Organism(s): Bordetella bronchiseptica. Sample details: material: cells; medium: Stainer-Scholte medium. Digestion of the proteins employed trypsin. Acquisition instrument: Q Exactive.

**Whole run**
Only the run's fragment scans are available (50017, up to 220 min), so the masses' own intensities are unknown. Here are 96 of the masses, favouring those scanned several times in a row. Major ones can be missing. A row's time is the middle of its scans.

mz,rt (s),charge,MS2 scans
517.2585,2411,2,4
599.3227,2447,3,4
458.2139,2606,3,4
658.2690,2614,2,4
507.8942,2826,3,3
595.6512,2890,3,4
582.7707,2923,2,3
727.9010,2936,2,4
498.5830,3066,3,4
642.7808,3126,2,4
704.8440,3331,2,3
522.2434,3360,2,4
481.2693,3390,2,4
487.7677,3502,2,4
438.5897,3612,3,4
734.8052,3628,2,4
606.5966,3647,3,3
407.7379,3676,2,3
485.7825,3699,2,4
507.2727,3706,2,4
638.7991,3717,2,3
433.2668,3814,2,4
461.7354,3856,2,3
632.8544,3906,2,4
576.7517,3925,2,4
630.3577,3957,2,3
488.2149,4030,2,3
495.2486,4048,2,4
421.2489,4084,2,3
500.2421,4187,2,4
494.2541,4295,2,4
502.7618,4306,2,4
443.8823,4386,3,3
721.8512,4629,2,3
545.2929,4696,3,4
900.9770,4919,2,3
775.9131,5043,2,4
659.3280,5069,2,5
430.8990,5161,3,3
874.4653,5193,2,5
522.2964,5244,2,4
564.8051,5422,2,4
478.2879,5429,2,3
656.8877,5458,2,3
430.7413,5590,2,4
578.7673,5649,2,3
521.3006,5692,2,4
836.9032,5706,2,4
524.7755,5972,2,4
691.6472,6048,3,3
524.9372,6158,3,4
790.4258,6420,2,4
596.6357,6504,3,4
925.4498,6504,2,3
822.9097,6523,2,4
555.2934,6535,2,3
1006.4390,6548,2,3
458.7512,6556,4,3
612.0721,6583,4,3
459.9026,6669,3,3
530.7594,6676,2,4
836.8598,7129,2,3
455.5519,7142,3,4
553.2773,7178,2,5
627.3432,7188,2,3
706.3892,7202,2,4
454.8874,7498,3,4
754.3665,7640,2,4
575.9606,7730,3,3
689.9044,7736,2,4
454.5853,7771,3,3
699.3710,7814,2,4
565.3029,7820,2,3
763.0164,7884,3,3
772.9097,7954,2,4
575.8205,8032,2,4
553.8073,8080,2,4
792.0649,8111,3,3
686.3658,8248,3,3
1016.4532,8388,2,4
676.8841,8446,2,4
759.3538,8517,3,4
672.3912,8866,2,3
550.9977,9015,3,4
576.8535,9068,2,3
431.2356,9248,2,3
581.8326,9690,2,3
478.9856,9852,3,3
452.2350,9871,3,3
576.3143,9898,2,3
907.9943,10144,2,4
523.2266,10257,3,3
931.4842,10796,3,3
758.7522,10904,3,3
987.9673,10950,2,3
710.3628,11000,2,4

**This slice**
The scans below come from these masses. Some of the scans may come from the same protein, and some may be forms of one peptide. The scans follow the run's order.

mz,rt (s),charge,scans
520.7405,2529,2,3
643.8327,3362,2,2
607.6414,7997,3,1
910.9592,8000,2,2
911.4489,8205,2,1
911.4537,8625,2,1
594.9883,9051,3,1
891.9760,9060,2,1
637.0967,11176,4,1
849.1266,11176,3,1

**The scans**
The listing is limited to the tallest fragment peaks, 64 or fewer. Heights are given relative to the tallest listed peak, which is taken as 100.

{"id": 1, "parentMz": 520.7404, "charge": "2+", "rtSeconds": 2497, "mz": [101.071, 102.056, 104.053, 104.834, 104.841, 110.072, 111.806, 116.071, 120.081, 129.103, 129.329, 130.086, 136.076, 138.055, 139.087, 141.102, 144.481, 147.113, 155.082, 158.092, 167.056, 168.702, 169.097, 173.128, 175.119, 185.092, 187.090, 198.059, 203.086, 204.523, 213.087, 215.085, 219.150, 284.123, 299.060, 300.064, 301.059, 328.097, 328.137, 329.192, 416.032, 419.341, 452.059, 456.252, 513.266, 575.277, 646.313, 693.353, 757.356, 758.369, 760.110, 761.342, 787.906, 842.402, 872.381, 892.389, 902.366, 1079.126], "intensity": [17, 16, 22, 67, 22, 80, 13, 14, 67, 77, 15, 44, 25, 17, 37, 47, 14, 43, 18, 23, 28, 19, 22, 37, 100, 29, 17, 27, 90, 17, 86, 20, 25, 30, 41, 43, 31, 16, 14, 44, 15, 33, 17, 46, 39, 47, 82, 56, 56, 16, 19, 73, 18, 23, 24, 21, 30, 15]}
Ions assigned:
ion	m/z
imm M	104.053
y1-H2O+	129.103
y1-NH3+	130.086
a2+	141.102
y1+	147.113
b2+	169.097
b3+	284.123
y4+	456.252
y5+	513.266
y7-CH4SO+	693.353
y7+	757.356
y8+	872.381
Plausible peptides:
* APDPM[Oxidation]GPPDK, 99%
Source protein: Toluene tolerance protein Ttg2D (ttg2D, A0ABR4RKD7)

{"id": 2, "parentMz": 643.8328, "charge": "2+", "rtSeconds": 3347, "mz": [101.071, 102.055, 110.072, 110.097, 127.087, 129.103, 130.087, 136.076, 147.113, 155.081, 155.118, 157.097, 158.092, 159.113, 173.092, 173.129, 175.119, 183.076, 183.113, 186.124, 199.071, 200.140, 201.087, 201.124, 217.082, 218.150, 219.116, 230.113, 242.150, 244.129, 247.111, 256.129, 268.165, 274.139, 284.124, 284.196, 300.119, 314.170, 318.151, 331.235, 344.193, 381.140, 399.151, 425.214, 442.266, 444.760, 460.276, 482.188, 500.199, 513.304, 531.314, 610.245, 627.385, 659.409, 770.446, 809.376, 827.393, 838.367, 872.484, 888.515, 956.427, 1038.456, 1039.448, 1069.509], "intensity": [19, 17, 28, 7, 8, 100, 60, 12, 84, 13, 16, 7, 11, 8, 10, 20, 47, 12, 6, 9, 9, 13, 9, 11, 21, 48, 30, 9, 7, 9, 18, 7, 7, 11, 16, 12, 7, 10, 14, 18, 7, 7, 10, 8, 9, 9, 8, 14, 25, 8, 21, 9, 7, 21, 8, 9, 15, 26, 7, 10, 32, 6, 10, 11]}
Ions assigned:
ion	m/z
imm Q	101.071
imm E	102.055
y1-H2O+	129.103
y1-NH3+	130.087
y1+	147.113
a2+	155.081
int. AT	173.092
b2+	183.076
int. TD-H2O	199.071
y2-H2O+	200.140
int. AE	201.087
y2-NH3+	201.124
int. TD	217.082
y2+	218.150
int. TQ	230.113
a3+	256.129
b3+	284.124
int. AEL	314.170
y3+	331.235
b4-H2O+	381.140
b4+	399.151
y4-H2O+	442.266
y8++	444.760
y4+	460.276
b5-H2O+	482.188
b5+	500.199
y5-H2O+	513.304
y5+	531.314
b6-H2O+	610.245
y6+	659.409
y7-NH3+	770.446
b8-H2O+	809.376
b8+	827.393
y8+	888.515
b9+	956.427
b10+	1069.509
Plausible peptides:
* [Gln->pyro-Glu]-QATDTQKAELAK, 99%
Source protein: Toluene tolerance protein Ttg2D (ttg2D, A0ABR4RKD7)

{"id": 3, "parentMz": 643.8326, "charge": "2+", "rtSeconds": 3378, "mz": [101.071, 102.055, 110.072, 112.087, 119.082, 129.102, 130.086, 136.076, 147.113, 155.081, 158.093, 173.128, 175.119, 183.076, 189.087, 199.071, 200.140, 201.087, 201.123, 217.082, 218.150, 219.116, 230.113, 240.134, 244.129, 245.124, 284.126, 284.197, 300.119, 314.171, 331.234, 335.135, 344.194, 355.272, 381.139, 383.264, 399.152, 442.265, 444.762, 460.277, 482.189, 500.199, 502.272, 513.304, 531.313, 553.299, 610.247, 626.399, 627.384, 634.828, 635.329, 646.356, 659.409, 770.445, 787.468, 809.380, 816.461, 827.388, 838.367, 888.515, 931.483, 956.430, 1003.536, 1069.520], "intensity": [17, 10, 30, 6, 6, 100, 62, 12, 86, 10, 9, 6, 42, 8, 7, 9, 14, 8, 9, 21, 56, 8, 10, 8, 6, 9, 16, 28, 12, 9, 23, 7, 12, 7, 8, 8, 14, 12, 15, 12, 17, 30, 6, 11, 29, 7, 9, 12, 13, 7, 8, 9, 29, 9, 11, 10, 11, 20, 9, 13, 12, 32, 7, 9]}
Same precursor as scan 2. Shared peaks include that scan's y1+, y2+, y3+, y4+, y5+, y6+, y8+ and y8++.
Ions assigned:
ion	m/z
imm Q	101.071
imm E	102.055
y1-H2O+	129.102
y1-NH3+	130.086
y1+	147.113
a2+	155.081
b2+	183.076
int. TD-CO	189.087
int. TD-H2O	199.071
y2-H2O+	200.140
int. AE	201.087
y2-NH3+	201.123
int. TD	217.082
y2+	218.150
int. TQ	230.113
b3+	284.126
int. AEL	314.171
y3+	331.234
b4-H2O+	381.139
b4+	399.152
y4-H2O+	442.265
y8++	444.762
y4+	460.277
b5-H2O+	482.189
b5+	500.199
y9++	502.272
y5-H2O+	513.304
y5+	531.313
b6-H2O+	610.247
parent-H2O++	634.828
parent-H2O++ 13C	635.329
y6+	659.409
y7-NH3+	770.445
y7+	787.468
b8-H2O+	809.380
b8+	827.388
y8+	888.515
b9+	956.430
y9+	1003.536
b10+	1069.520
Plausible peptides:
* [Gln->pyro-Glu]-QATDTQKAELAK, 99%
Source protein: Toluene tolerance protein Ttg2D (ttg2D, A0ABR4RKD7)

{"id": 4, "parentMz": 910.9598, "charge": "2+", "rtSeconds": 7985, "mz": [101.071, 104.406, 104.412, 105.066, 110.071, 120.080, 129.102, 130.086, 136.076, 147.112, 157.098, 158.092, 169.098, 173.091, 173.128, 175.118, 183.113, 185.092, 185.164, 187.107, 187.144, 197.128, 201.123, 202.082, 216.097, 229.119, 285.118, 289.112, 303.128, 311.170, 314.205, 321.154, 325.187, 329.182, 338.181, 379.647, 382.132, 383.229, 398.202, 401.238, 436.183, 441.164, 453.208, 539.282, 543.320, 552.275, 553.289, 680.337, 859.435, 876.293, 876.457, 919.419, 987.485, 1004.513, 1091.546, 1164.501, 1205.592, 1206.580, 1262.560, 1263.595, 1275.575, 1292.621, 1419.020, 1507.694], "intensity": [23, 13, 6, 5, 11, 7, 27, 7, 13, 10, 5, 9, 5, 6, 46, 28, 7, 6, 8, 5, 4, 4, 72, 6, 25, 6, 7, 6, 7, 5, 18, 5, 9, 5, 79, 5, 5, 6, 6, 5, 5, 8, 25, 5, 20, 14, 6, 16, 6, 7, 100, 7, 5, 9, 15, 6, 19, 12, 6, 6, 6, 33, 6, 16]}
Ions assigned:
ion	m/z
imm Q	101.071
imm Y	136.076
y1-NH3+	158.092
a2+	173.128
y1+	175.118
b2-H2O+	183.113
int. PV	197.128
b2+	201.123
int. SN	202.082
int. SQ	216.097
int. SQS-H2O	285.118
int. SNS	289.112
int. SQS	303.128
int. ISQ-H2O	311.170
b3+	314.205
y2-NH3+	321.154
int. QPV	325.187
int. ISQ	329.182
y2+	338.181
b4-H2O+	383.229
b4+	401.238
y3-NH3+	436.183
y3+	453.208
int. PVQVD	539.282
y4+	552.275
y5+	680.337
y7-NH3+	859.435
y7+	876.457
y8-NH3+	987.485
y8+	1004.513
y9+	1091.546
y10+	1205.592
y11+	1292.621
y13+	1507.694
Plausible peptides:
* SLISQSNSQPVQVDYR, 99%
Source protein: Toluene tolerance protein Ttg2D (ttg2D, A0ABR4RKD7)

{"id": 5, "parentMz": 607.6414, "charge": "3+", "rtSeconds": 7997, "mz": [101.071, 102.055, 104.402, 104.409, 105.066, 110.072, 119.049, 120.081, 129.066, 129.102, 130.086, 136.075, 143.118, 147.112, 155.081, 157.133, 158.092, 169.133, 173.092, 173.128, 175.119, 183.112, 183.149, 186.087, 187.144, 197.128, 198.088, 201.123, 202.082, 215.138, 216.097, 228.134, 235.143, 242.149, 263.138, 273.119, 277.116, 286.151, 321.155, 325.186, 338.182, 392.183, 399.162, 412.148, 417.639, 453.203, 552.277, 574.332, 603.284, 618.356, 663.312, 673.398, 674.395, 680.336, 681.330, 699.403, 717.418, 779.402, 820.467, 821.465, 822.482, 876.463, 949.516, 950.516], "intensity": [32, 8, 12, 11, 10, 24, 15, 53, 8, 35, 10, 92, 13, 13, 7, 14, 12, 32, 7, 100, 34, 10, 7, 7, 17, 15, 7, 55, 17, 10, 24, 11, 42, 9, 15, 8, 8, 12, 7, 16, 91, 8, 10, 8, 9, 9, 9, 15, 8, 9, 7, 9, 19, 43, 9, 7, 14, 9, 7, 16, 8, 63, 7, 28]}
The same neutral mass as scan 4, in a different charge state and at about the same time. Shared peaks include that scan's b2+, y1+, y2+, y4+, y5+ and y7+.
Ions assigned:
ion	m/z
imm Q	101.071
imm Y	136.075
y1-NH3+	158.092
int. PV-CO	169.133
a2+	173.128
y1+	175.119
b2-H2O+	183.112
int. PV	197.128
int. SQ-H2O	198.088
b2+	201.123
int. SN	202.082
int. SQ	216.097
int. VQ	228.134
y2-NH3+	321.155
int. QPV	325.186
y2+	338.182
y4+	552.277
y5-NH3+	663.312
y5+	680.336
y6+	779.402
y7+	876.463
Plausible peptides:
* SLISQSNSQPVQVDYR, 99%
Source protein: Toluene tolerance protein Ttg2D (ttg2D, A0ABR4RKD7)
Looks chimeric with: YVEFVTAVQR/2 at m/z 606.32, with b2+ 263.138, b3+ 392.183, y5+ 574.332, y6+ 673.398, y7+ 820.467

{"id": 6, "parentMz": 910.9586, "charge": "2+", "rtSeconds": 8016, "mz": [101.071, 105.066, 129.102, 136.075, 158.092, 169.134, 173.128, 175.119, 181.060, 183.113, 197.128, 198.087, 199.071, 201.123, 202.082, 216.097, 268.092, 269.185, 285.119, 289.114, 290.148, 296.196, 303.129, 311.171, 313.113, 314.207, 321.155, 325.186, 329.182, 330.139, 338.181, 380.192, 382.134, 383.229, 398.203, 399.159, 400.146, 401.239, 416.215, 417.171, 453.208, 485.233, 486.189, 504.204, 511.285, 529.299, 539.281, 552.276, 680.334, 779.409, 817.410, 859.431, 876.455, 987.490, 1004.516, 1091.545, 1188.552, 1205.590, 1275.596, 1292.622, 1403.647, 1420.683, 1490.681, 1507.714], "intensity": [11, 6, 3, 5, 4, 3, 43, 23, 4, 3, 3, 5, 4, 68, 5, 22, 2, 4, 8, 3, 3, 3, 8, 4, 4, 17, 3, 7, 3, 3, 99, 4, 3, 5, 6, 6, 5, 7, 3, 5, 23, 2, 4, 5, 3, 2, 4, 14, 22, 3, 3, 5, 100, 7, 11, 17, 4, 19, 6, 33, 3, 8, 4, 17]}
The same neutral mass as scan 5, in a different charge state and at about the same time. Recurring here: that scan's b2+, y1+, y2+, y4+, y5+, y6+ and y7+.
Ions assigned:
ion	m/z
imm Q	101.071
imm Y	136.075
y1-NH3+	158.092
int. PV-CO	169.134
a2+	173.128
y1+	175.119
b2-H2O+	183.113
int. PV	197.128
int. SQ-H2O	198.087
b2+	201.123
int. SN	202.082
int. SQ	216.097
int. SQS-H2O	285.119
int. SNS	289.114
b3-H2O+	296.196
int. SQS	303.129
int. ISQ-H2O	311.171
b3+	314.207
y2-NH3+	321.155
int. QPV	325.186
int. ISQ	329.182
int. QSN	330.139
y2+	338.181
b4-H2O+	383.229
b4+	401.239
int. ISQS	416.215
int. SQSN	417.171
y3+	453.208
b5-H2O+	511.285
b5+	529.299
int. PVQVD	539.281
y4+	552.276
y5+	680.334
y6+	779.409
b8+	817.410
y7-NH3+	859.431
y7+	876.455
y8-NH3+	987.490
y8+	1004.516
y9+	1091.545
y10-NH3+	1188.552
y10+	1205.590
y11-NH3+	1275.596
y11+	1292.622
y12-NH3+	1403.647
y12+	1420.683
y13-NH3+	1490.681
y13+	1507.714
Plausible peptides:
* SLISQSNSQPVQVDYR, 99%
Source protein: Toluene tolerance protein Ttg2D (ttg2D, A0ABR4RKD7)

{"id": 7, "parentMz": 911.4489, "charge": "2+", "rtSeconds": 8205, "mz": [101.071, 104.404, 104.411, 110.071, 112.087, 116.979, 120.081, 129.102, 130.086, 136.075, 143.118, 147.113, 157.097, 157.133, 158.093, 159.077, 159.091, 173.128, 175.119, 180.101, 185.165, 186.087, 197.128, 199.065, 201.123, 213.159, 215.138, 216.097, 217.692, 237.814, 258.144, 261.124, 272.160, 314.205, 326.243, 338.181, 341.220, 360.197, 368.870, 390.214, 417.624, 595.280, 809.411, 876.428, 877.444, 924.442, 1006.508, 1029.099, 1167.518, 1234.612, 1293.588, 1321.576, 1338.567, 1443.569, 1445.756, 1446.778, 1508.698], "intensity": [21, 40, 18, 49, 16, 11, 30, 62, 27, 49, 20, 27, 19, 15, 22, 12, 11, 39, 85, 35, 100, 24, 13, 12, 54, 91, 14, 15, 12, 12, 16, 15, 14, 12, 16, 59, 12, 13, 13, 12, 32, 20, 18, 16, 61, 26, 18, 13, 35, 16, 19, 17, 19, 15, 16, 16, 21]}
Relative to scan 4, the neutral mass is about 0.98 Da heavier. Recurring here: that scan's b2+, b3+, y1+ and y2+. Moved by the same mass: that scan's y7+ to 877.444, y11+ to 1293.588, y13+ to 1508.698.
Ions assigned:
ion	m/z
imm Q	101.071
imm R-NH3	112.087
imm Y	136.075
y1-NH3+	158.093
a2+	173.128
y1+	175.119
b2+	201.123
b3+	314.205
y2+	338.181
y10-NH3++	595.280
y7+	877.444
y11+	1293.588
y13+	1508.698
Plausible peptides:
* SLISQSNSQPVQ[Deamidated]VDYR, 60%
* other, 40%
Source protein: Toluene tolerance protein Ttg2D (ttg2D, A0ABR4RKD7), if the peptide is right

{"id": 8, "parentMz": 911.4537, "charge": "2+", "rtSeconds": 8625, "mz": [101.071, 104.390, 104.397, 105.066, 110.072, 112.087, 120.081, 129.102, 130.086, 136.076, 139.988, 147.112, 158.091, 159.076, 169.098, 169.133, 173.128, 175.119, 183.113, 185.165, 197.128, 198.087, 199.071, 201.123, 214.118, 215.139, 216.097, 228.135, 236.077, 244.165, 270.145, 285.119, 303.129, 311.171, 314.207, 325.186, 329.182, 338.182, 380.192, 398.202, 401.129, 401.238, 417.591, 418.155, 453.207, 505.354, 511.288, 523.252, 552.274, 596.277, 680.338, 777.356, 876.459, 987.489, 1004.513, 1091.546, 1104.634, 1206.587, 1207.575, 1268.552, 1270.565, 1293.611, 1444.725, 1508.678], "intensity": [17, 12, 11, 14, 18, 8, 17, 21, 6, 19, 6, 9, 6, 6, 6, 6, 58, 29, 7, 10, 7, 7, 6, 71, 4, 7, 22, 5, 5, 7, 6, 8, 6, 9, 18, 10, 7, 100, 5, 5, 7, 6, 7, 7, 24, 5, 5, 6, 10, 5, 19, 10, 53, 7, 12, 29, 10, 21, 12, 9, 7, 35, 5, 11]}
Relative to scan 4, this peptide measures about 0.99 Da heavier. The peaks in common include scan 4's y1+, y2+, y3+, y4+, y5+, y7+, y8+ and y9+. Moved by the same mass: scan 4's y10+ to 1206.587, y11+ to 1293.611, y13+ to 1508.678.
Ions assigned:
ion	m/z
imm Q	101.071
imm R-NH3	112.087
imm Y	136.076
y1-NH3+	158.091
int. PV-CO	169.133
a2+	173.128
y1+	175.119
b2-H2O+	183.113
int. PV	197.128
int. SQ-H2O	198.087
b2+	201.123
int. SQ	216.097
int. VQ	228.135
int. SQS-H2O	285.119
int. SQS	303.129
int. ISQ-H2O	311.171
b3+	314.207
int. QPV	325.186
int. ISQ	329.182
y2+	338.182
b4+	401.238
int. SQSN[Deamidated]	418.155
y3+	453.207
b5-H2O+	511.288
y4+	552.274
y5+	680.338
y7+	876.459
y8-NH3+	987.489
y8+	1004.513
y9+	1091.546
y10+	1206.587
y11+	1293.611
y13+	1508.678
Plausible peptides:
* SLISQSN[Deamidated]SQPVQVDYR, 99%
Source protein: Toluene tolerance protein Ttg2D (ttg2D, A0ABR4RKD7)

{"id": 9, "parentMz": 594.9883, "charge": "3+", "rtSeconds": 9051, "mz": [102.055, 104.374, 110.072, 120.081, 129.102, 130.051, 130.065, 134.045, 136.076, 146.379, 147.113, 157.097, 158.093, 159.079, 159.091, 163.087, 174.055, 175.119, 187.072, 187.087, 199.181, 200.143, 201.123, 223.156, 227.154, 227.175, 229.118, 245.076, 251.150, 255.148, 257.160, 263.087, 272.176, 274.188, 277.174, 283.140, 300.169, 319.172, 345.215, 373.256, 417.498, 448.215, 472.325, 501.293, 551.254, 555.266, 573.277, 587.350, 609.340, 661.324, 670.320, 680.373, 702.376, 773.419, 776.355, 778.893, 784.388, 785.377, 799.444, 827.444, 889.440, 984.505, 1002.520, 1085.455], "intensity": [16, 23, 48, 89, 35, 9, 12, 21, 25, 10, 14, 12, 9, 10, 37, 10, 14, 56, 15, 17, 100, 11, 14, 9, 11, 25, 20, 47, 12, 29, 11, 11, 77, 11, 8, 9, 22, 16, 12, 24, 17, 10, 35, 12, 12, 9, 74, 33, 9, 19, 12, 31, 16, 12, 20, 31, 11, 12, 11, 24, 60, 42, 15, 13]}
Ions assigned:
ion	m/z
imm F	120.081
y1-NH3+	158.093
y1+	175.119
a2+	199.181
b2+	227.175
y2-NH3+	257.160
y2+	274.188
int. PNA	283.140
y3+	373.256
y4+	472.325
int. PFRGD	573.277
y5+	587.350
y6+	702.376
y7+	773.419
y14++	778.893
b7+	799.444
y9+	984.505
Plausible peptides:
* LLPFRGDPNADDVVVR, 99%
Source protein: Toluene tolerance protein Ttg2D (ttg2D, A0ABR4RKD7)

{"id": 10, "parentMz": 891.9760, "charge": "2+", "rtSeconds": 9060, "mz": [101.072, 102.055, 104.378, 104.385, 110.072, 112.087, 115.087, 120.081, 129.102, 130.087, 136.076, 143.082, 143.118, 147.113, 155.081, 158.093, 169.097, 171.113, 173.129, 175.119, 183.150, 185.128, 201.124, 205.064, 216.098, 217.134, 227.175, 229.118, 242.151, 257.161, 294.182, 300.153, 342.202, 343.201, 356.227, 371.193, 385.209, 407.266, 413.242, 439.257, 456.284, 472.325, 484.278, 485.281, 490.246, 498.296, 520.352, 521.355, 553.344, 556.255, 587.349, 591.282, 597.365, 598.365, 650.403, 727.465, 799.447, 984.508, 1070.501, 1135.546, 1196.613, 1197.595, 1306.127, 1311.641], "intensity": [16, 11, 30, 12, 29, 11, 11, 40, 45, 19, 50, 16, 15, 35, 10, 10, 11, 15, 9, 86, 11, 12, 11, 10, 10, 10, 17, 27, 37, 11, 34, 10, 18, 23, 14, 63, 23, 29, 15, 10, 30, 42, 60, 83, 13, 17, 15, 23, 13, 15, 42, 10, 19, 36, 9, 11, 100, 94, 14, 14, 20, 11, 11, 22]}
Same neutral mass as scan 9, at another charge and at about the same time. Shared peaks include that scan's b2+, b7+, y1+, y4+, y5+ and y9+.
Ions assigned:
ion	m/z
imm R-NH3	112.087
imm F	120.081
y1-NH3+	158.093
y1+	175.119
b2+	227.175
y2-NH3+	257.161
y3-NH3+	356.227
int. DVVV	413.242
y4+	472.325
y5+	587.349
b7+	799.447
y9+	984.508
b11+	1196.613
b12+	1311.641
Plausible peptides:
* LLPFRGDPNADDVVVR, 90%
Source protein: Toluene tolerance protein Ttg2D (ttg2D, A0ABR4RKD7)

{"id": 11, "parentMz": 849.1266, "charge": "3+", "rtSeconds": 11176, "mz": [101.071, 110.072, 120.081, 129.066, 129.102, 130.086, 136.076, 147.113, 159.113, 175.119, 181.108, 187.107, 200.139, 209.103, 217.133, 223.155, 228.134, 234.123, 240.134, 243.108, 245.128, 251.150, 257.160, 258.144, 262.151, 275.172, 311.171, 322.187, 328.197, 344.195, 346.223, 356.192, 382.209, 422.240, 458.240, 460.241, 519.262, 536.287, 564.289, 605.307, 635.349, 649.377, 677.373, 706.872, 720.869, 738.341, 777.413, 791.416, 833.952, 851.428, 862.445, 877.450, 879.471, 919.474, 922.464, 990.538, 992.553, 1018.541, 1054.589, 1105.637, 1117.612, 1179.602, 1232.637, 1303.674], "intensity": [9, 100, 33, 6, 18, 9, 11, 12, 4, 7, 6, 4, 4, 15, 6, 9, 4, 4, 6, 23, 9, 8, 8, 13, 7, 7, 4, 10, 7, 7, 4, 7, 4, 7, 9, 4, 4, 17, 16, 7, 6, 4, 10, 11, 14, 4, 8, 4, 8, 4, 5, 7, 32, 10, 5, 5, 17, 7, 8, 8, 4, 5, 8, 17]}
Ions assigned:
ion	m/z
a2+	101.071
imm H	110.072
imm F	120.081
b2+	129.066
y1-H2O+	129.102
y1-NH3+	130.086
y1+	147.113
int. AH-CO	181.108
int. NL-CO	200.139
int. AH	209.103
int. PF-CO	217.133
int. HI-CO	223.155
int. NL	228.134
b3+	243.108
int. PF	245.128
int. HI	251.150
y2-H2O+	257.160
y2-NH3+	258.144
y2+	275.172
int. LAH	322.187
a4+	328.197
int. PFV	344.195
b4+	356.192
y3+	422.240
int. PFVN	458.240
b9++	460.241
y4+	536.287
b6+	564.289
int. PFVNF	605.307
y5+	635.349
a7+	649.377
b7+	677.373
b14++	720.869
b15++	777.413
b8+	791.416
b16++	833.952
y7-NH3+	862.445
y7+	879.471
b9+	919.474
y8+	992.553
b10+	1018.541
y9+	1105.637
b11+	1117.612
b12+	1232.637
b13+	1303.674
Plausible peptides:
* AGNLAHINQVVDAHILPFVNFQK, 99%
Source protein: Toluene tolerance protein Ttg2D (ttg2D, A0ABR4RKD7)

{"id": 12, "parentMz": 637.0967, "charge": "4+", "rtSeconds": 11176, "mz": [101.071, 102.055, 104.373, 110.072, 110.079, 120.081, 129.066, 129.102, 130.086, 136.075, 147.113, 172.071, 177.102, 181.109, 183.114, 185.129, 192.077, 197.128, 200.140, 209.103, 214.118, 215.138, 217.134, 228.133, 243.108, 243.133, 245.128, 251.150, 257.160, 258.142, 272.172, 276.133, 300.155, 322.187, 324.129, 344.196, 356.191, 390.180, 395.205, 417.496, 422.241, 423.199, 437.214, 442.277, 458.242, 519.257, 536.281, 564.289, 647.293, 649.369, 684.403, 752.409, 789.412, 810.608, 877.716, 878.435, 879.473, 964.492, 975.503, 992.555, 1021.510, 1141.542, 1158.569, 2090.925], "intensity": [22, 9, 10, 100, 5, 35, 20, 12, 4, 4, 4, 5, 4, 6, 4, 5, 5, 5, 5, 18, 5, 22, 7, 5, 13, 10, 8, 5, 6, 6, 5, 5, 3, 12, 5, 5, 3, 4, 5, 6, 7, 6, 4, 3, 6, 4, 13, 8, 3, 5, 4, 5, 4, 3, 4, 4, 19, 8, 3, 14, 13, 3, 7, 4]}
The same neutral mass as scan 11, at another charge and at about the same time. The peaks in common include that scan's b3+, b4+, b6+, y1+, y3+, y4+, y7+ and y8+.
Ions assigned:
ion	m/z
a2+	101.071
imm H	110.072
imm F	120.081
b2+	129.066
y1-H2O+	129.102
y1-NH3+	130.086
y1+	147.113
int. GN	172.071
int. AH-CO	181.109
int. LA	185.129
int. NL-CO	200.140
int. AH	209.103
int. VN	214.118
int. PF-CO	217.134
int. NL	228.133
b3+	243.108
int. PF	245.128
int. HI	251.150
y2-H2O+	257.160
y2-NH3+	258.142
int. FQ	276.133
int. LAH	322.187
int. DAH	324.129
int. PFV	344.196
b4+	356.191
int. NFQ	390.180
y3+	422.241
int. VDAH	423.199
int. DAHI	437.214
int. PFVN	458.242
y4-NH3+	519.257
y4+	536.281
b6+	564.289
y7+	879.473
y8+	992.555
Plausible peptides:
* AGNLAHINQVVDAHILPFVNFQK, 90%
Source protein: Toluene tolerance protein Ttg2D (ttg2D, A0ABR4RKD7)

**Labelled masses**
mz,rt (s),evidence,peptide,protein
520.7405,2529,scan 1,APDPM[Oxidation]GPPDK,ttg2D
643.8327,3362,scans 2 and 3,[Gln->pyro-Glu]-QATDTQKAELAK,ttg2D
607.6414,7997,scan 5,SLISQSNSQPVQVDYR,ttg2D
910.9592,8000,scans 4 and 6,SLISQSNSQPVQVDYR,ttg2D
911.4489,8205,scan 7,SLISQSNSQPVQ[Deamidated]VDYR (uncertain),"ttg2D, if the peptide is right"
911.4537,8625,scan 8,SLISQSN[Deamidated]SQPVQVDYR,ttg2D
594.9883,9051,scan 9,LLPFRGDPNADDVVVR,ttg2D
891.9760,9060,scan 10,LLPFRGDPNADDVVVR,ttg2D
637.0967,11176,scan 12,AGNLAHINQVVDAHILPFVNFQK,ttg2D
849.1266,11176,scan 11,AGNLAHINQVVDAHILPFVNFQK,ttg2D

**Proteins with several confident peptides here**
- Scans 1, 2, 3, 4, 5, 6, 8, 9, 10, 11 and 12: 5 peptides of Toluene tolerance protein Ttg2D (ttg2D, A0ABR4RKD7). These scans cover residues 27-36, 57-79, 91-102 and 127-158 of its 207 residues. Scan 7 may belong here too.